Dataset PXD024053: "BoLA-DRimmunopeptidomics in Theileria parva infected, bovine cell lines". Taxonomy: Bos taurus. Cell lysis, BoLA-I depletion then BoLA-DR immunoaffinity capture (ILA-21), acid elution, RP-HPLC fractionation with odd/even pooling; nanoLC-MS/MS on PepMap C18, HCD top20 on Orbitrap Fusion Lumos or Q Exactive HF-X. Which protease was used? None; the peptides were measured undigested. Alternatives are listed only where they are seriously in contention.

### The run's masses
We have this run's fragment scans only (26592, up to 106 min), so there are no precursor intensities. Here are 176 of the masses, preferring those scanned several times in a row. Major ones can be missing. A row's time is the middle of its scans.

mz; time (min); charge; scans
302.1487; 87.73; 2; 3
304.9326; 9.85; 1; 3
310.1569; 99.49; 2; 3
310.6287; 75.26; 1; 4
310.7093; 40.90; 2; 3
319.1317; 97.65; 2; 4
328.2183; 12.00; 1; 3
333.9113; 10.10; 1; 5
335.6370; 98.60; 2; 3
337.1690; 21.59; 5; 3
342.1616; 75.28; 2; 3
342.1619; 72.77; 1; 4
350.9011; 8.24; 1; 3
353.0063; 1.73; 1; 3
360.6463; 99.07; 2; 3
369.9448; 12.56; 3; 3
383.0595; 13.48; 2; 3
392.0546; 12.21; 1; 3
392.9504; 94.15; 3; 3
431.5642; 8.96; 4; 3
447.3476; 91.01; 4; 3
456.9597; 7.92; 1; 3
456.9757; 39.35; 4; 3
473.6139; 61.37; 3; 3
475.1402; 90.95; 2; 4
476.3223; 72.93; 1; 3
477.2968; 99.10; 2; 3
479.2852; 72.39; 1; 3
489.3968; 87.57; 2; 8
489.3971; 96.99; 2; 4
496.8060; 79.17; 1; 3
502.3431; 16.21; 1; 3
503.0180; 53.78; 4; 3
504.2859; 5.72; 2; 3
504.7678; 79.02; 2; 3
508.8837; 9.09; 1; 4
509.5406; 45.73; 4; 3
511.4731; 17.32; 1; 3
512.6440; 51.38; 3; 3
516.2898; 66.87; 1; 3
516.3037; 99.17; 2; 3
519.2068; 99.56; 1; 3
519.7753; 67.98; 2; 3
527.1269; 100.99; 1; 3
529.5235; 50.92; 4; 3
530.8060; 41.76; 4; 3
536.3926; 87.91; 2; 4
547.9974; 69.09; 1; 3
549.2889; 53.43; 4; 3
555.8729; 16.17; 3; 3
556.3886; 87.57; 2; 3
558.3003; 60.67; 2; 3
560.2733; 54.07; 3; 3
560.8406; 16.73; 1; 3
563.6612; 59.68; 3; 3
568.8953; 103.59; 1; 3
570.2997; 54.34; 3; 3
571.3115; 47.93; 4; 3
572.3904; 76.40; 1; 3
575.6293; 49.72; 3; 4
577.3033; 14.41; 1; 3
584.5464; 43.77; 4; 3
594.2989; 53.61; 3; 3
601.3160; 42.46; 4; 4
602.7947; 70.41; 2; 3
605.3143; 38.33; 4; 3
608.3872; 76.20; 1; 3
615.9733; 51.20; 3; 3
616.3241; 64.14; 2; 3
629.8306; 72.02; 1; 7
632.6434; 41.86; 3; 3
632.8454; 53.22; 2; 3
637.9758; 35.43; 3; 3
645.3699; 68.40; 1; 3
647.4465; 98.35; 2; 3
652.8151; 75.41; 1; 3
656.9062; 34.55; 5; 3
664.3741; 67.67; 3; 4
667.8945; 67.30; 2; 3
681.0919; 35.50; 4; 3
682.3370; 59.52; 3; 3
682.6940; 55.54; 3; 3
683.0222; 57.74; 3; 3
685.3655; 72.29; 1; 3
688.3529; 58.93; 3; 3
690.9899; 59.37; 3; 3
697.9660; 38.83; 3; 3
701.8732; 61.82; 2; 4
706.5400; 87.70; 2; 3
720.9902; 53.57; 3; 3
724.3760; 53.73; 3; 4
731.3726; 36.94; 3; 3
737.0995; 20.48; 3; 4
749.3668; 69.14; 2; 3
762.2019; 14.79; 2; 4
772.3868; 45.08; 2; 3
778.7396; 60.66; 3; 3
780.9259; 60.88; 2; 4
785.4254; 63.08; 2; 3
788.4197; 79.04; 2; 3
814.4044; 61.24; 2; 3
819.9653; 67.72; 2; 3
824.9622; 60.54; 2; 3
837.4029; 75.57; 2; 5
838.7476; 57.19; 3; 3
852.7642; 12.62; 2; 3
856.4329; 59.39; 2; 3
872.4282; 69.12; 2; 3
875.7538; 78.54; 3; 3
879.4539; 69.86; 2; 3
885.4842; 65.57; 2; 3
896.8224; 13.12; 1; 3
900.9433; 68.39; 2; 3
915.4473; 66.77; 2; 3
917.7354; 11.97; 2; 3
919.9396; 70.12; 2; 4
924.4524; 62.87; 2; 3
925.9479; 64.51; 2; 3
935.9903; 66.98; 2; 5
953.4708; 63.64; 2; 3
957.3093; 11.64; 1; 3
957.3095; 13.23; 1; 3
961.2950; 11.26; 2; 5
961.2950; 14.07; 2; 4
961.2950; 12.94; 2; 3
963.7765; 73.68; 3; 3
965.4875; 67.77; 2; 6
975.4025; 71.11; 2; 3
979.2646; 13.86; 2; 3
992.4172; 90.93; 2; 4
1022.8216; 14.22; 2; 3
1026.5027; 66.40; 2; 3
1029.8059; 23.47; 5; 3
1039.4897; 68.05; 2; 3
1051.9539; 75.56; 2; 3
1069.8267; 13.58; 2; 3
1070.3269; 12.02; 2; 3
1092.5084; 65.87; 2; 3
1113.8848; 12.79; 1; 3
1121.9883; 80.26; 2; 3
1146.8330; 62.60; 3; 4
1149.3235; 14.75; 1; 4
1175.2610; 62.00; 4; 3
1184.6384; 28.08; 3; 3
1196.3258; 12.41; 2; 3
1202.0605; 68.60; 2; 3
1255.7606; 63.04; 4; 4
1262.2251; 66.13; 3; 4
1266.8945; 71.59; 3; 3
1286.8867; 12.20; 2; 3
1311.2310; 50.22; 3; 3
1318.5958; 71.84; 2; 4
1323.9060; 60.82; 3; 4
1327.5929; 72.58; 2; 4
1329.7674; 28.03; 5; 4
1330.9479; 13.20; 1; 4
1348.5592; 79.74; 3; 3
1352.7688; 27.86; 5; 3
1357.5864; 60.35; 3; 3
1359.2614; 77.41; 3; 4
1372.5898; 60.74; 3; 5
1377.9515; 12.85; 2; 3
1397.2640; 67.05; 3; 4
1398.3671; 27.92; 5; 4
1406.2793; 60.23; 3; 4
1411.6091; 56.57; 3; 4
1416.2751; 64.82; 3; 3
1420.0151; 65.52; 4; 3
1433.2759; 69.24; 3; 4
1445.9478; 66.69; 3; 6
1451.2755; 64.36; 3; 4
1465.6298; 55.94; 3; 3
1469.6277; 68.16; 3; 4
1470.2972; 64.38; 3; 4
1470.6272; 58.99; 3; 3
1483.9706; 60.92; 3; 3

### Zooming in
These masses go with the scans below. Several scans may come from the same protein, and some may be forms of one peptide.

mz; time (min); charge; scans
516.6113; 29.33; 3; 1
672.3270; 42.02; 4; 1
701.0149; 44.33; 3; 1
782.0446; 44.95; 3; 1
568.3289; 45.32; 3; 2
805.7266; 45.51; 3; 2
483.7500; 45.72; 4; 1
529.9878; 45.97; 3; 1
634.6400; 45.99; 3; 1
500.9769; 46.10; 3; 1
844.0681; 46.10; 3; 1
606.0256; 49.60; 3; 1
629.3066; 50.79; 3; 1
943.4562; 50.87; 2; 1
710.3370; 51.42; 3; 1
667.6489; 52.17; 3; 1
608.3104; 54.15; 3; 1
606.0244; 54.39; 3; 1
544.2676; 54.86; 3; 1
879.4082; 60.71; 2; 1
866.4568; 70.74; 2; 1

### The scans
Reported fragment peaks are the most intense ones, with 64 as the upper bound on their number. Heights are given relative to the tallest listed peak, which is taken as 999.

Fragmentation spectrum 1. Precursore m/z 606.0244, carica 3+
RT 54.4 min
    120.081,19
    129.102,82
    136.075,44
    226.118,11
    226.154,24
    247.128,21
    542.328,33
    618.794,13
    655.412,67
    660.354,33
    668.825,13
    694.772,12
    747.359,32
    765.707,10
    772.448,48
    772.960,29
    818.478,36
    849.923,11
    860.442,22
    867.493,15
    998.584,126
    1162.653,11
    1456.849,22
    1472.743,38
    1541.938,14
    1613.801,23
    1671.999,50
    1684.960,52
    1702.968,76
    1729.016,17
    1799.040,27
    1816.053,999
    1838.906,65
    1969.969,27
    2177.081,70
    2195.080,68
Annotation:
136.075 imm(Y)
247.128 y2
542.328 b6
655.412 b7
660.354 y6
818.478 b8
998.584 y9
1456.849 b14
1671.999 y15
1684.960 b16
1729.016 y16
1816.053 precursor
Assignment: SGKGLVIYPKIGDKLDI (prob. 99%)

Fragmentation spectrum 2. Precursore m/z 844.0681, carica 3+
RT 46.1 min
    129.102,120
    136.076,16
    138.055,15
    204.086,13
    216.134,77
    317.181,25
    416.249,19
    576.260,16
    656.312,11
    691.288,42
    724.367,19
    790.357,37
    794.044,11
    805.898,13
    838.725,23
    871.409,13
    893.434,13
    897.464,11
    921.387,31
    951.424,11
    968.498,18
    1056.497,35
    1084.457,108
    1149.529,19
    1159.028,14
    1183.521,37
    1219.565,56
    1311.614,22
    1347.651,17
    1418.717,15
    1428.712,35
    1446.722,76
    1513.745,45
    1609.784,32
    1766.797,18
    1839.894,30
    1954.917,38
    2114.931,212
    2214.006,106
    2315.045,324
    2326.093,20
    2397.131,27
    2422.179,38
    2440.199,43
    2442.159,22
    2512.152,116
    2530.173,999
Annotation:
136.076 imm(Y)
216.134 b2
317.181 b3
416.249 b4
576.260 y5
656.312 y11^2
691.288 y6
790.357 y7
893.434 b8
921.387 y8
1056.497 b9
1084.457 y9
1183.521 y10
1219.565 b10
1311.614 y11
1347.651 b11
1428.712 b12-H2O
1446.722 b12
1609.784 b13
1766.797 y14
1839.894 b15
1954.917 b16
2114.931 y17
2214.006 y18
2315.045 y19
2326.093 b19
2397.131 b20
2530.173 precursor
Assignment: SKTVGQYEYYKVYMVDKDQAD (prob. 99%)

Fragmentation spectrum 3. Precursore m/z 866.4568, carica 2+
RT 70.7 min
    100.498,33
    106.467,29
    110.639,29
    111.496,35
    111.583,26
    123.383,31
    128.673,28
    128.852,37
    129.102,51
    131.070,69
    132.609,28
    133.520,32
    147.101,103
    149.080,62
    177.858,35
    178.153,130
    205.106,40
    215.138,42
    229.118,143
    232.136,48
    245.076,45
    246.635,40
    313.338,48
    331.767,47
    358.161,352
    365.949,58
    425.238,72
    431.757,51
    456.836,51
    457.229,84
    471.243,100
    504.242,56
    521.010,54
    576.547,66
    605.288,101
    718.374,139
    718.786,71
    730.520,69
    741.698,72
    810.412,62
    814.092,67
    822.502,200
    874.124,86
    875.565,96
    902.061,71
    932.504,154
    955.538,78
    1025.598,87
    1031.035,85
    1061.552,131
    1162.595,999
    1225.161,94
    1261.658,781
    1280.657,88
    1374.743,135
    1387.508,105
Annotation:
215.138 int(TL)
229.118 b2
245.076 int(DE)
358.161 b3
457.229 int(DEIV)
471.243 b4
504.242 y4
605.288 y5
718.374 y6
932.504 y8
1061.552 y9
1162.595 y10
1261.658 y11
1374.743 y12
Assignment: IDEIVTETLLTEAER (prob. 99%)

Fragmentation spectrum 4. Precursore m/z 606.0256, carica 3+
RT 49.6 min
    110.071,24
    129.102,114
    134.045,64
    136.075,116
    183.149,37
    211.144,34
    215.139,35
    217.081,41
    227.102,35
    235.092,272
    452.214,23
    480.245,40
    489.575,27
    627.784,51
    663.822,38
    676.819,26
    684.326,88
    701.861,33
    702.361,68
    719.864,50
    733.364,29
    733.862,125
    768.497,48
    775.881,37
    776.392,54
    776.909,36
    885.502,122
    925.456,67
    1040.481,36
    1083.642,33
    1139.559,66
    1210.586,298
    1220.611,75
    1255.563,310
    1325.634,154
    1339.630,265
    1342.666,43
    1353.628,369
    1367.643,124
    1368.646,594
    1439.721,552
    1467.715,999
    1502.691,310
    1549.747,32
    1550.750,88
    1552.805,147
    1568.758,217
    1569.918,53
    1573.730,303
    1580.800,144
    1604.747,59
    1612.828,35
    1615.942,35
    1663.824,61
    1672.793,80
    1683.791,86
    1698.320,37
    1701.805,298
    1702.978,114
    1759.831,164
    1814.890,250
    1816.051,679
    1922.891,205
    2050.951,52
Annotation:
134.045 y1
136.075 imm(Y)
768.497 b8
885.502 y8
1615.942 y15
1702.978 y16
1816.051 precursor
Assignment: LSGKGLVIYPKIGDKLD (prob. 90%)

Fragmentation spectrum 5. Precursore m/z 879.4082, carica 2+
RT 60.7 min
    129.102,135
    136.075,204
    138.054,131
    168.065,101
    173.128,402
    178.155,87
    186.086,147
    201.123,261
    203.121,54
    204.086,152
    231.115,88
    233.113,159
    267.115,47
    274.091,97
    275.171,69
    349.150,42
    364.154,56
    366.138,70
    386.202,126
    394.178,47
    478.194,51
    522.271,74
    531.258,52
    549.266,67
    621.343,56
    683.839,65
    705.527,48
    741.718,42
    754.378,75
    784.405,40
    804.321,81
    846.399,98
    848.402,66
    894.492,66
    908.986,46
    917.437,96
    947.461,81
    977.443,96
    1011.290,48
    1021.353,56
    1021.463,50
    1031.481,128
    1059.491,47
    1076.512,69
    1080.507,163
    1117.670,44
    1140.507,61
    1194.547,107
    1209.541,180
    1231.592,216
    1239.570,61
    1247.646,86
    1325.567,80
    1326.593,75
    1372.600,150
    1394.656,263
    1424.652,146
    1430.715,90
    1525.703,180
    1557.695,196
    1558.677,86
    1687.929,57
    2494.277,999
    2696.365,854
Annotation:
136.075 imm(Y)
173.128 a2
201.123 b2
233.113 y2
349.150 int(GQY)
364.154 y3
386.202 b4
394.178 int(VYM)
478.194 int(GQYE)
522.271 int(KVYM)
531.258 b5-H2O
549.266 b5
754.378 y6
917.437 y7
1080.507 y8
1209.541 y9
1231.592 b10
1372.600 y10
1394.656 b11
1525.703 b12
1557.695 y12
Assignment: TVGQYEYYKVYMVD (prob. 99%)

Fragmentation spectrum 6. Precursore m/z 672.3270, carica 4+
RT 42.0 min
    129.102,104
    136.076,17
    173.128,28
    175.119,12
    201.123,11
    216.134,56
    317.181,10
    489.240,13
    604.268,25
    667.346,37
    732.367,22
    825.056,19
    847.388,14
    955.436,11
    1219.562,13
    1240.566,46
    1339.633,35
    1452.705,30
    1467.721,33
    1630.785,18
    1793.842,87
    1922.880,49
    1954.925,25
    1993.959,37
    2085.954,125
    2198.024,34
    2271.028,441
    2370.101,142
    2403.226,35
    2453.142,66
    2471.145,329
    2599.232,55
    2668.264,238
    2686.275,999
Relative to scan 2, the neutral mass is about 156.10 Da heavier. The peaks in common include that scan's b2, b3, b10 and b16. Moved by the same mass: that scan's y5 to 732.367 (y6 here), y6 to 847.388 (y7 here), y9 to 1240.566 (y10 here), y10 to 1339.633 (y11 here), y11 to 1467.721 (y12 here).
Annotation:
136.076 imm(Y)
173.128 int(TV-CO)
175.119 y1
201.123 int(TV)
216.134 b2
317.181 b3
489.240 y4
604.268 y5
732.367 y6
847.388 y7
1219.562 b10
1240.566 y10
1339.633 y11
1467.721 y12
1630.785 y13
1793.842 y14
1922.880 y15
1954.925 b16
2085.954 y16
2198.024 b18
2271.028 y18
2370.101 y19
2453.142 y20-H2O
2471.145 y20
2599.232 y21
2686.275 precursor
Assignment: SKTVGQYEYYKVYMVDKDQADR (prob. 99%)

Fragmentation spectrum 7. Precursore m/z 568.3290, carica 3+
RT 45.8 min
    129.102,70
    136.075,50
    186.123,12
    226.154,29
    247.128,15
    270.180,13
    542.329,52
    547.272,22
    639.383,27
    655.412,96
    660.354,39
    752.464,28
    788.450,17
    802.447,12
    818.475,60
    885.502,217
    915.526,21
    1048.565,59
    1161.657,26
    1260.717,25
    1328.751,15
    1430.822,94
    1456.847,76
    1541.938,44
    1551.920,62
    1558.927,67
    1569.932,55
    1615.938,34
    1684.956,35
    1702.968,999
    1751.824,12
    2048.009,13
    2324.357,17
Compared with scan 1, the neutral mass is about 113.09 Da lighter. Recurring here: scan 1's b6, b7, b8 and b14. Moved by the same mass: scan 1's y6 to 547.272 (y5 here), y9 to 885.502 (y8 here), y15 to 1558.927 (y14 here), y16 to 1615.938 (y15 here).
Annotation:
136.075 imm(Y)
186.123 int(GK)
226.154 int(PK)
247.128 y2
270.180 int(GLV)
542.329 b6
547.272 y5
639.383 int(PKIGDK)
655.412 b7
660.354 y6
788.450 y7
818.475 b8
885.502 y8
915.526 b9
1048.565 y9
1161.657 y10
1260.717 y11
1328.751 b13
1430.822 y13
1456.847 b14
1541.938 a15
1551.920 b15-H2O
1558.927 y14
1569.932 b15
1615.938 y15
1702.968 precursor
Assignment: SGKGLVIYPKIGDKLD (prob. 99%)

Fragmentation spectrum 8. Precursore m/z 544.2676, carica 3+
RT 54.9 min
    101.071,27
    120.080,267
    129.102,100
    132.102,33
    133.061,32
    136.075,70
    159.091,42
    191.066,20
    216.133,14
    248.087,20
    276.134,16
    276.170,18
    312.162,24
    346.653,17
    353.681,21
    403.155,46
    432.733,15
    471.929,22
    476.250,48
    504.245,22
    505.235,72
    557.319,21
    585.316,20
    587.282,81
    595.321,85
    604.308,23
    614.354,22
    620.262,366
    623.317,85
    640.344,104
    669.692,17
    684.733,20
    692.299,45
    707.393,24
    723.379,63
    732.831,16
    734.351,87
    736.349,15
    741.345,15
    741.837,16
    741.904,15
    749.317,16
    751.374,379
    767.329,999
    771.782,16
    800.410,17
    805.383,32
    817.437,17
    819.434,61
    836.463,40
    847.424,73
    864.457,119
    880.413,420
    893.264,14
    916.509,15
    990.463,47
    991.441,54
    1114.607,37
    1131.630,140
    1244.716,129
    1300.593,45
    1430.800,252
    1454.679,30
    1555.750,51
Annotation:
101.071 imm(Q)
120.080 imm(F)
191.066 y2
248.087 y3
276.134 int(FQ)
276.170 b2
312.162 b5^2
432.733 b7^2
476.250 b4
504.245 int(QLFD)
505.235 y5
595.321 a5
620.262 y6
623.317 b5
723.379 a6
734.351 b6-NH3
749.317 y7-H2O
751.374 b6
767.329 y7
836.463 a7
864.457 b7
880.413 y8
990.463 y9-H2O
991.441 y9-NH3
1555.750 b13
Assignment: FKEAFQLFDRTGDG (prob. 99%)
Looks chimeric with: SNWISKVQKLSLDN/3 at m/z 544.63, with y1 133.061, y7 817.437, y8 916.509, y10 1131.630, y11 1244.716, y12 1430.800

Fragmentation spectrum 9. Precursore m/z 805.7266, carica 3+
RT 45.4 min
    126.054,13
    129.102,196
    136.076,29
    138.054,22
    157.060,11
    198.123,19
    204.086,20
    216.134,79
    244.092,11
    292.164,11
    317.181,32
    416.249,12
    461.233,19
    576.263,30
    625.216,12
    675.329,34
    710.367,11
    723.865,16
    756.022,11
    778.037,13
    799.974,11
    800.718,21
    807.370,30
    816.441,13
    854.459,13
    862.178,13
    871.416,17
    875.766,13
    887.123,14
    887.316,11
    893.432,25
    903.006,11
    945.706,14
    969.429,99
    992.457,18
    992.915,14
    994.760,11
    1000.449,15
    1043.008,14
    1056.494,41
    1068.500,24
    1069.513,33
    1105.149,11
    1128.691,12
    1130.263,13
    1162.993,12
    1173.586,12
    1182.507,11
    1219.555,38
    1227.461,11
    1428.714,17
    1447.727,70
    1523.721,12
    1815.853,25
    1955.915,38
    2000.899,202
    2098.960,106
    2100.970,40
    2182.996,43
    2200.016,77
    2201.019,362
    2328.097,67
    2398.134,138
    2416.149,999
Compared with scan 2, this peptide measures about 115.02 Da lighter. Recurring here: scan 2's b2, b3, b4, b8, b9 and b10. Shifted by that mass: scan 2's y5 to 461.233 (y4 here), y6 to 576.263 (y5 here), y7 to 675.329 (y6 here), y9 to 969.429 (y8 here), y10 to 1068.500 (y9 here).
Annotation:
136.076 imm(Y)
198.123 b2-H2O
216.134 b2
292.164 b6-H2O^2
317.181 b3
416.249 b4
461.233 y4
576.263 y5
675.329 y6
723.865 b12^2
893.432 b8
969.429 y8
1000.449 y16^2
1056.494 b9
1068.500 y9
1219.555 b10
1428.714 b12-H2O
2098.960 y17
2182.996 y18-NH3
2200.016 y18
2328.097 y19
Assignment: SKTVGQYEYYKVYMVDKDQA (prob. 99%)

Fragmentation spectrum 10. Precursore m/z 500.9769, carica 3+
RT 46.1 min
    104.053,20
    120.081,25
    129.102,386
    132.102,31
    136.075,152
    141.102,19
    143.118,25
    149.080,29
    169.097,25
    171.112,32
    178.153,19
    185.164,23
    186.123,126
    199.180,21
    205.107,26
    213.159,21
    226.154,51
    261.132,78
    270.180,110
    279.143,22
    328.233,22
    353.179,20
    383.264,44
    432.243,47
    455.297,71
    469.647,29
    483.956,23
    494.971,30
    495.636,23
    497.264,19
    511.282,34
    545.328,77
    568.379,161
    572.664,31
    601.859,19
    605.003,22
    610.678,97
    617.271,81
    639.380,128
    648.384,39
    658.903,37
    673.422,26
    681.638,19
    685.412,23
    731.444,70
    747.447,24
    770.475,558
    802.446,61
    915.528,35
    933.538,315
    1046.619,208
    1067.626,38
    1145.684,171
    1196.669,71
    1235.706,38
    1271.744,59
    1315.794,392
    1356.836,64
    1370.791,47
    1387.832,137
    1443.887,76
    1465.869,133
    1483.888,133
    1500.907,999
Annotation:
132.102 y1
136.075 imm(Y)
143.118 int(GL-CO)
169.097 b2-NH3
171.112 int(GL)
185.164 int(LV-CO)
186.123 b2
213.159 int(LV)
226.154 int(PK)
270.180 int(GLV)
383.264 int(GLVI)
432.243 y4
455.297 b5
494.971 precursor-H2O^3
511.282 int(PKIGD)
545.328 y5
568.379 b6
639.380 int(PKIGDK)
673.422 y6
685.412 b13^2
731.444 b7
770.475 y7
915.528 y8-H2O
933.538 y8
1046.619 y9
1145.684 y10
1315.794 y12
1443.887 y13
1500.907 precursor
Assignment: GKGLVIYPKIGDKL (prob. 99%)

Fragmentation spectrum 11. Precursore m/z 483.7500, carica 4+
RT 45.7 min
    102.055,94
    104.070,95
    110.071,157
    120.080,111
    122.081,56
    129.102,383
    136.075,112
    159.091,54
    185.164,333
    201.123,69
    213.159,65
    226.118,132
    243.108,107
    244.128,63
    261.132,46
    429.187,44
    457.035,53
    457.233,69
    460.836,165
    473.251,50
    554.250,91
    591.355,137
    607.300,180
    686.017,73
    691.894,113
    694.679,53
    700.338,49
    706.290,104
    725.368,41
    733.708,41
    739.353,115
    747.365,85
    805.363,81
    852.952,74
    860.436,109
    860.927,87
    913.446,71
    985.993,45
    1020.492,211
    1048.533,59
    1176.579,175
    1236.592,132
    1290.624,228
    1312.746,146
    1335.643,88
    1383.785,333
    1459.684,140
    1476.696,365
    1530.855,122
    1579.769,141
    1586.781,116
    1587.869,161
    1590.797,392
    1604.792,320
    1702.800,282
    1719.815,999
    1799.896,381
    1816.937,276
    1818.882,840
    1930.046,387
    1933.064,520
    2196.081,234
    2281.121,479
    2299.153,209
Annotation:
110.071 imm(H)
136.075 imm(Y)
159.091 imm(W)
185.164 a2
213.159 b2
243.108 y2
244.128 int(DK)
429.187 y3
706.290 y5
805.363 y6
1020.492 y8
1176.579 y10
1290.624 y11
1459.684 y12-NH3
1476.696 y12
1586.781 y13-H2O
1604.792 y13
1702.800 y14-NH3
1719.815 y14
1818.882 y15
Assignment: LVDKWNGVSKVNYWHS (prob. 99%)

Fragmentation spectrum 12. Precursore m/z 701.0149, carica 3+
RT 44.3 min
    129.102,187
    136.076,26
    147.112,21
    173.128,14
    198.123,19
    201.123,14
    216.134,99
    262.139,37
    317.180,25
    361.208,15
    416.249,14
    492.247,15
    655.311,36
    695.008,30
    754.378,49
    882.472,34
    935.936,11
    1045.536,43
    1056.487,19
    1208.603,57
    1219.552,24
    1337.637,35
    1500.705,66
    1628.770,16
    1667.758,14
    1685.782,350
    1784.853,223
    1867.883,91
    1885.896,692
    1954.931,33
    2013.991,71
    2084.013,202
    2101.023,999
Compared with scan 9, this peptide measures about 314.14 Da lighter. Recurring here: that scan's b2, b3, b4, b9 and b10. Moved by the same mass: scan 9's y9 to 754.378 (y6 here), y17 to 1784.853 (y14 here), y18 to 1885.896 (y15 here), y19 to 2013.991 (y16 here).
Annotation:
129.102 y1-H2O
136.076 imm(Y)
147.112 y1
173.128 int(TV-CO)
198.123 b2-H2O
201.123 int(TV)
216.134 b2
262.139 y2
317.180 b3
361.208 y3
416.249 b4
492.247 y4
655.311 y5
695.008 precursor-H2O^3
754.378 y6
882.472 y7
1045.536 y8
1056.487 b9
1208.603 y9
1219.552 b10
1337.637 y10
1500.705 y11
1628.770 y12
1685.782 y13
1784.853 y14
1867.883 y15-H2O
1885.896 y15
1954.931 b16
2013.991 y16
2101.023 precursor
Assignment: SKTVGQYEYYKVYMVDK (prob. 99%)

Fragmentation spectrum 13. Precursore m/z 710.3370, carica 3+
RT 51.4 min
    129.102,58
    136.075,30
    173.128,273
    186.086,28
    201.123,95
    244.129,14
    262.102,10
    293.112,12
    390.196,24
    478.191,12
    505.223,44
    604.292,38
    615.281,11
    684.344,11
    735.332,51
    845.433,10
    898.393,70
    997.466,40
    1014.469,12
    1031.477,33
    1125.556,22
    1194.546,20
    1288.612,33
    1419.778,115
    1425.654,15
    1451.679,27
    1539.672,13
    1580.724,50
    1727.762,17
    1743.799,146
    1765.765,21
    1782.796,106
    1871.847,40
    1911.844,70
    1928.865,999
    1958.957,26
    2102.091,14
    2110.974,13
Against scan 5, this peptide measures about 371.19 Da heavier. Recurring here: that scan's b2. Shifted by that mass: that scan's y2 to 604.292 (y5 here), y3 to 735.332 (y6 here), y6 to 1125.556 (y9 here), y7 to 1288.612 (y10 here), y8 to 1451.679 (y11 here).
Annotation:
136.075 imm(Y)
173.128 a2
186.086 int(GQ)
201.123 b2
244.129 int(DK)
262.102 y2
293.112 int(YE)
390.196 y3
478.191 int(GQYE)
505.223 y4
604.292 y5
735.332 y6
898.393 y7
997.466 y8
1014.469 y16^2
1125.556 y9
1288.612 y10
1451.679 y11
1580.724 y12
1743.799 y13
1871.847 y14
1911.844 y15-NH3
1928.865 y15
Assignment: TVGQYEYYKVYMVDKDQ (prob. 99%)

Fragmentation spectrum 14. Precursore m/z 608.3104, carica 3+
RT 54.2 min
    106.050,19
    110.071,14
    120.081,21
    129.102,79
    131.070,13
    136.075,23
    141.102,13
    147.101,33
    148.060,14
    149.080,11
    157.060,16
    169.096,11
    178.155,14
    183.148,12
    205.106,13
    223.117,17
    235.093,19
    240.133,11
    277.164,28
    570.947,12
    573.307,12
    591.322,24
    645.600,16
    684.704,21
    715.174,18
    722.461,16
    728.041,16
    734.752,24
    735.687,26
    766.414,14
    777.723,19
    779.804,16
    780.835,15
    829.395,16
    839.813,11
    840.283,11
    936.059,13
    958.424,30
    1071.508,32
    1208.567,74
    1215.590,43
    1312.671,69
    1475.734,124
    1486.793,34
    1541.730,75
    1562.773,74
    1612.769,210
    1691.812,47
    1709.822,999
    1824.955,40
Annotation:
110.071 imm(H)
120.081 imm(F)
136.075 imm(Y)
141.102 int(PA-CO)
148.060 y1
169.096 int(PA)
183.148 a2
235.093 y2
240.133 int(PAA)
958.424 y7
1071.508 y8
1208.567 y9
1541.730 y12
1612.769 y13
1691.812 y14-H2O
1709.822 y14
Assignment: IPAAYVHIERQFYSE (prob. 99%)

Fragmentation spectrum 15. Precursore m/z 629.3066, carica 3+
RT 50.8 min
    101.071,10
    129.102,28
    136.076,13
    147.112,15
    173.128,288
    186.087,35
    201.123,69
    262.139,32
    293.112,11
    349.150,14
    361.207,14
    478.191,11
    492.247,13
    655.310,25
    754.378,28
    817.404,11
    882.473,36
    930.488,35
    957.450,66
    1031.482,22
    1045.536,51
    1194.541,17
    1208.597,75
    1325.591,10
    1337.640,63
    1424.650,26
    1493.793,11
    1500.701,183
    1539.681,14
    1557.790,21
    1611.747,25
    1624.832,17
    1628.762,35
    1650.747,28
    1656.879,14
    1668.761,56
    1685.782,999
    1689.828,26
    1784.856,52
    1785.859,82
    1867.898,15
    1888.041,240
Relative to scan 5, this peptide measures about 128.10 Da heavier. Shared peaks include that scan's b2. Shifted by that mass: scan 5's y2 to 361.207 (y3 here), y3 to 492.247 (y4 here), y6 to 882.473 (y7 here), y7 to 1045.536 (y8 here), y8 to 1208.597 (y9 here).
Annotation:
101.071 imm(Q)
129.102 y1-H2O
136.076 imm(Y)
147.112 y1
173.128 a2
186.087 int(GQ)
201.123 b2
262.139 y2
293.112 int(YE)
349.150 int(GQY)
361.207 y3
478.191 int(GQYE)
492.247 y4
655.310 y5
754.378 y6
882.473 y7
1045.536 y8
1208.597 y9
1337.640 y10
1500.701 y11
1611.747 y12-NH3
1628.762 y12
1668.761 y13-NH3
1685.782 y13
1784.856 y14
1785.859 y14 M+1
Assignment: TVGQYEYYKVYMVDK (prob. 99%)

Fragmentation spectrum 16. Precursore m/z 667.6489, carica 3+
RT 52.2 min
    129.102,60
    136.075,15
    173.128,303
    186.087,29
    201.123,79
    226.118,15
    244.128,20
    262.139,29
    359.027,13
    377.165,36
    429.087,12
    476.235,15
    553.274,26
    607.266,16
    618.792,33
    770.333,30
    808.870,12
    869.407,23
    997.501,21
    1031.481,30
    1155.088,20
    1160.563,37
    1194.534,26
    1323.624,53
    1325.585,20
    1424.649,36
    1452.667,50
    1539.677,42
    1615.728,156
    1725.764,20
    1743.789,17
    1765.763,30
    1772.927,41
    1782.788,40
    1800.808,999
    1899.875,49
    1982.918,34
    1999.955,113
Compared with scan 15, the neutral mass is about 115.03 Da heavier. The peaks in common include scan 15's b2. Shifted by that mass: that scan's y1 to 262.139 (y2 here), y2 to 377.165 (y3 here), y3 to 476.235 (y4 here), y5 to 770.333 (y6 here), y6 to 869.407 (y7 here).
Annotation:
136.075 imm(Y)
173.128 a2
186.087 int(GQ)
201.123 b2
244.128 y2-H2O
262.139 y2
377.165 y3
476.235 y4
770.333 y6
869.407 y7
997.501 y8
1160.563 y9
1323.624 y10
1452.667 y11
1615.728 y12
1725.764 y13-H2O
1743.789 y13
1782.788 y14-H2O
1800.808 y14
1899.875 y15
Assignment: TVGQYEYYKVYMVDKD (prob. 99%)

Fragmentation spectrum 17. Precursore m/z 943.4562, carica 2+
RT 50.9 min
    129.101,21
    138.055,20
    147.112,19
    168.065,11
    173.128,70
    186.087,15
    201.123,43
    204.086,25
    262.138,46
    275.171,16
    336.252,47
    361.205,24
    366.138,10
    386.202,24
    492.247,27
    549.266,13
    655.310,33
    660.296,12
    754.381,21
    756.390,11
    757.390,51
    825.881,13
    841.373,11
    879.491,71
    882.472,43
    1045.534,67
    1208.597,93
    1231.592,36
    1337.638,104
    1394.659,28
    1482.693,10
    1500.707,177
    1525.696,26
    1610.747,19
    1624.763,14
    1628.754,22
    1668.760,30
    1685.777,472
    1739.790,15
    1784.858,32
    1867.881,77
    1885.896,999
The same neutral mass as scan 15, in a different charge state and at about the same time. The peaks in common include that scan's y7, y8, y9, y10, y11, y12, y13 and y14.
Annotation:
129.101 y1-H2O
147.112 y1
173.128 a2
186.087 int(GQ)
201.123 b2
262.138 y2
361.205 y3
386.202 b4
492.247 y4
549.266 b5
655.310 y5
660.296 b6-H2O
754.381 y6
841.373 b7
882.472 y7
1045.534 y8
1208.597 y9
1231.592 b10
1337.638 y10
1394.659 b11
1482.693 y11-H2O
1500.707 y11
1525.696 b12
1610.747 y12-H2O
1624.763 b13
1628.754 y12
1668.760 y13-NH3
1685.777 y13
1739.790 b14
1784.858 y14
1885.896 precursor
Assignment: TVGQYEYYKVYMVDK (prob. 99%)

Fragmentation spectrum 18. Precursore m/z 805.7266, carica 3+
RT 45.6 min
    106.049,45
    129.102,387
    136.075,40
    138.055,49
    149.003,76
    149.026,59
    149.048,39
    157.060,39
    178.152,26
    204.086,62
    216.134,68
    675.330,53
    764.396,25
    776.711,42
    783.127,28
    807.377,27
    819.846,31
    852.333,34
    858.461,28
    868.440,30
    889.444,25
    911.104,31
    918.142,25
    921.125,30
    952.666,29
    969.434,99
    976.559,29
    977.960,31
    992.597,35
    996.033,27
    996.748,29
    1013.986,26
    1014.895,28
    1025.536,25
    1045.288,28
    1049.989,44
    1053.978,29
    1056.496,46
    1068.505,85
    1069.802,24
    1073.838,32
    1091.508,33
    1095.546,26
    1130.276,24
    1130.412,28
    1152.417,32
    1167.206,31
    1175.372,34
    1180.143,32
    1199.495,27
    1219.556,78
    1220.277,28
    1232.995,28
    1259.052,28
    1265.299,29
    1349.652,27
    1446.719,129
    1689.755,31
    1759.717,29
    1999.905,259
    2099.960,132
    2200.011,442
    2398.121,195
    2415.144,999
The same precursor as scan 9 and at about the same time. Shared peaks include scan 9's b2, b9, b10, y6, y8, y9 and y18.
Annotation:
136.075 imm(Y)
216.134 b2
675.330 y6
764.396 b7
776.711 y19^3
969.434 y8
977.960 b16^2
1049.989 y17^2
1056.496 b9
1068.505 y9
1091.508 y18-H2O^2
1219.556 b10
1446.719 b12
1999.905 y16
2200.011 y18
2415.144 precursor
Assignment: SKTVGQYEYYKVYMVDKDQA (prob. 99%)

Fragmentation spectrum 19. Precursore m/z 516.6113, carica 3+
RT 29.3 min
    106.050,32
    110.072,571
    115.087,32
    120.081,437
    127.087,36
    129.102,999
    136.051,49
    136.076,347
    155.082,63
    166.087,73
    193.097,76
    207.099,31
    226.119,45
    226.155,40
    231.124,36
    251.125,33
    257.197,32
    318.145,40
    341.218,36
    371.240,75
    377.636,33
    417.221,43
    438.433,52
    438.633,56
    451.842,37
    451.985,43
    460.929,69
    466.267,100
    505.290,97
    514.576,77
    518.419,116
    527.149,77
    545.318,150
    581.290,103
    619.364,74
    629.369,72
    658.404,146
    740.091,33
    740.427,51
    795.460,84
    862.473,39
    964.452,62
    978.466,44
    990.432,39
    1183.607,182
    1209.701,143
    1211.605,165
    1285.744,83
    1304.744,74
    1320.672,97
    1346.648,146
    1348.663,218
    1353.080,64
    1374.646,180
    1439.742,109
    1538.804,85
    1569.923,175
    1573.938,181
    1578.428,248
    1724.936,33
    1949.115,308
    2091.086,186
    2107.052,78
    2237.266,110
Annotation: none
Assignment: unassigned

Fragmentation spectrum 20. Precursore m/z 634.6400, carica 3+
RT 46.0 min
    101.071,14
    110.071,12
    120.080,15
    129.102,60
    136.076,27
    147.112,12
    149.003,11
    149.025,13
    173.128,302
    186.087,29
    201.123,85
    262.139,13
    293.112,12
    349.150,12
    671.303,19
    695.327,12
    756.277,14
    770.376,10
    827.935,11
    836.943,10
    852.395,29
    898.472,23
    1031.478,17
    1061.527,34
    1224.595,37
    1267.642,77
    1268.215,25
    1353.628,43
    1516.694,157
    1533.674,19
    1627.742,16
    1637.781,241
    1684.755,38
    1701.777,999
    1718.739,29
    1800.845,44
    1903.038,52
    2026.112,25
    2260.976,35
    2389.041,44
Compared with scan 15, this peptide measures about 16.00 Da heavier. The peaks in common include scan 15's b2, y1 and y2. Shifted by that mass: that scan's y5 to 671.303, y6 to 770.376, y7 to 898.472, y8 to 1061.527, y9 to 1224.595.
Annotation:
101.071 imm(Q)
129.102 y1-H2O
136.076 imm(Y)
147.112 y1
173.128 a2
186.087 int(GQ)
201.123 b2
262.139 y2
293.112 int(YE)
349.150 int(GQY)
671.303 y5
770.376 y6
898.472 y7
1061.527 y8
1224.595 y9
1353.628 y10
1516.694 y11
1627.742 y12-NH3
1637.781 y13-CH4SO
1684.755 y13-NH3
1701.777 y13
1800.845 y14
Assignment: TVGQYEYYKVYM(+15.99)VDK (prob. 99%)

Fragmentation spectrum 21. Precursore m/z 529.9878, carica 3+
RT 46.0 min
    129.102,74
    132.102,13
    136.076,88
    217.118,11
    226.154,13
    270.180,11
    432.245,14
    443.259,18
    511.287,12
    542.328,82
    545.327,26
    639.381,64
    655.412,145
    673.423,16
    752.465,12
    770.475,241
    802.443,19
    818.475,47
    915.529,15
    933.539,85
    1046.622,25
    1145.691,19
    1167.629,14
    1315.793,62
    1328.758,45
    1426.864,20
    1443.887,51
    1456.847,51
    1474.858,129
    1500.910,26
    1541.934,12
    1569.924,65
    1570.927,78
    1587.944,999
Compared with scan 10, this peptide measures about 87.03 Da heavier. The peaks in common include that scan's y5, y6, y7, y8, y9, y10, y12 and y13. Shifted by that mass: scan 10's b5 to 542.328 (b6 here), b6 to 655.412 (b7 here), b7 to 818.475 (b8 here).
Annotation:
132.102 y1
136.076 imm(Y)
226.154 int(PK)
270.180 int(GLV)
432.245 y4
443.259 b5
511.287 int(PKIGD)
542.328 b6
545.327 y5
639.381 int(PKIGDK)
655.412 b7
673.423 y6
752.465 y7-H2O
770.475 y7
818.475 b8
915.529 b9
933.539 y8
1046.622 y9
1145.691 y10
1315.793 y12
1328.758 b13
1426.864 y13-NH3
1443.887 y13
1456.847 b14
1500.910 y14
1587.944 precursor
Assignment: SGKGLVIYPKIGDKL (prob. 99%)

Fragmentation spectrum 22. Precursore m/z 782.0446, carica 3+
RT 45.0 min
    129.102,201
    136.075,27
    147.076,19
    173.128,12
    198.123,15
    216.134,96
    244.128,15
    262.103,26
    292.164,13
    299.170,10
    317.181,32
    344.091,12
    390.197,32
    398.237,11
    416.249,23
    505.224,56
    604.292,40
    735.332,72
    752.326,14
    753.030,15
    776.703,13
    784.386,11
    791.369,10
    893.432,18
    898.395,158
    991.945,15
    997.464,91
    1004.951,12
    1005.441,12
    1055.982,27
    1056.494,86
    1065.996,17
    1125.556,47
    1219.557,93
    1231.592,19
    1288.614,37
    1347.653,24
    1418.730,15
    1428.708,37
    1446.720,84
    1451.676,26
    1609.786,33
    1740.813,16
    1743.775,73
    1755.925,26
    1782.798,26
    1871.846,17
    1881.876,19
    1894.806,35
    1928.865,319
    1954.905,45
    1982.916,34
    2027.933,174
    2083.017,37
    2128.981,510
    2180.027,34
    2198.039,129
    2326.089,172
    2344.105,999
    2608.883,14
Against scan 9, this peptide measures about 71.05 Da lighter. The peaks in common include that scan's b2, b3, b4, b8, b9 and b10. Moved by the same mass: that scan's y4 to 390.197 (y3 here), y5 to 505.224 (y4 here), y6 to 604.292 (y5 here), y8 to 898.395 (y7 here), y9 to 997.464 (y8 here).
Annotation:
136.075 imm(Y)
147.076 y1
198.123 b2-H2O
216.134 b2
244.128 int(DK)
262.103 y2
292.164 b6-H2O^2
299.170 b3-H2O
317.181 b3
390.197 y3
398.237 b4-H2O
416.249 b4
505.224 y4
604.292 y5
735.332 y6
753.030 y18^3
893.432 b8
898.395 y7
997.464 y8
1055.982 y17-H2O^2
1056.494 b9
1125.556 y9
1219.557 b10
1288.614 y10
1347.653 b11
1418.730 a12
1428.708 b12-H2O
1446.720 b12
1451.676 y11
1609.786 b13
1740.813 b14
1743.775 y13
1871.846 y14
1928.865 y15
1954.905 b16
2027.933 y16
2083.017 b17
2128.981 y17
2180.027 b18-H2O
2198.039 b18
2344.105 precursor
Assignment: SKTVGQYEYYKVYMVDKDQ (prob. 99%)

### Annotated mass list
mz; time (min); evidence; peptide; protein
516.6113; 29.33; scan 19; unknown; -
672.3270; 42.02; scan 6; SKTVGQYEYYKVYMVDKDQADR; EFNB2
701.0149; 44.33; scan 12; SKTVGQYEYYKVYMVDK; EFNB2
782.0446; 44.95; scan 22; SKTVGQYEYYKVYMVDKDQ; EFNB2
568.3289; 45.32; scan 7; SGKGLVIYPKIGDKLD; EFNB1
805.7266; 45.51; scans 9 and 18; SKTVGQYEYYKVYMVDKDQA; EFNB2
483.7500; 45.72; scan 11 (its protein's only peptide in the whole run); LVDKWNGVSKVNYWHS; SCARB1 (rests on one peptide)
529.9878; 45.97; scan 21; SGKGLVIYPKIGDKL; EFNB1
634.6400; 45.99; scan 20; TVGQYEYYKVYM(+15.99)VDK; EFNB2
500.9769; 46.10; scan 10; GKGLVIYPKIGDKL; EFNB1
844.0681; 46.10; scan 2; SKTVGQYEYYKVYMVDKDQAD; EFNB2
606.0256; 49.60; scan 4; LSGKGLVIYPKIGDKLD; EFNB1
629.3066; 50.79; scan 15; TVGQYEYYKVYMVDK; EFNB2
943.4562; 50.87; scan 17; TVGQYEYYKVYMVDK; EFNB2
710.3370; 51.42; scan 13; TVGQYEYYKVYMVDKDQ; EFNB2
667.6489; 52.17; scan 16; TVGQYEYYKVYMVDKD; EFNB2
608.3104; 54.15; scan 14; IPAAYVHIERQFYSE; PGS1
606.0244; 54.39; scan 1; SGKGLVIYPKIGDKLDI; EFNB1
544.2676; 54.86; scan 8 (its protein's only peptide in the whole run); FKEAFQLFDRTGDG; MYL6 (rests on one peptide)
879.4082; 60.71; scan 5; TVGQYEYYKVYMVD; EFNB2
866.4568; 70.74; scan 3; IDEIVTETLLTEAER; PGS1

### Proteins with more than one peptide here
- Scans 1, 4, 7, 10 and 21: 5 peptides of Ephrin-B1 (EFNB1, A0A3Q1MMC0). These scans cover residues 45-62 of its 395 residues.
- Scans 2, 5, 6, 9, 12, 13, 15, 16, 17, 18, 20 and 22: 9 peptides of Ephrin-B2 (EFNB2, F1N0M5). These scans cover residues 67-88 of its 333 residues.
- Scans 3 and 14: 2 peptides of CDP-diacylglycerol--glycerol-3-phosphate 3-phosphatidyltransferase, mitochondrial (PGS1, Q2KJ28). These scans cover residues 364-378 and 428-442 of its 556 residues.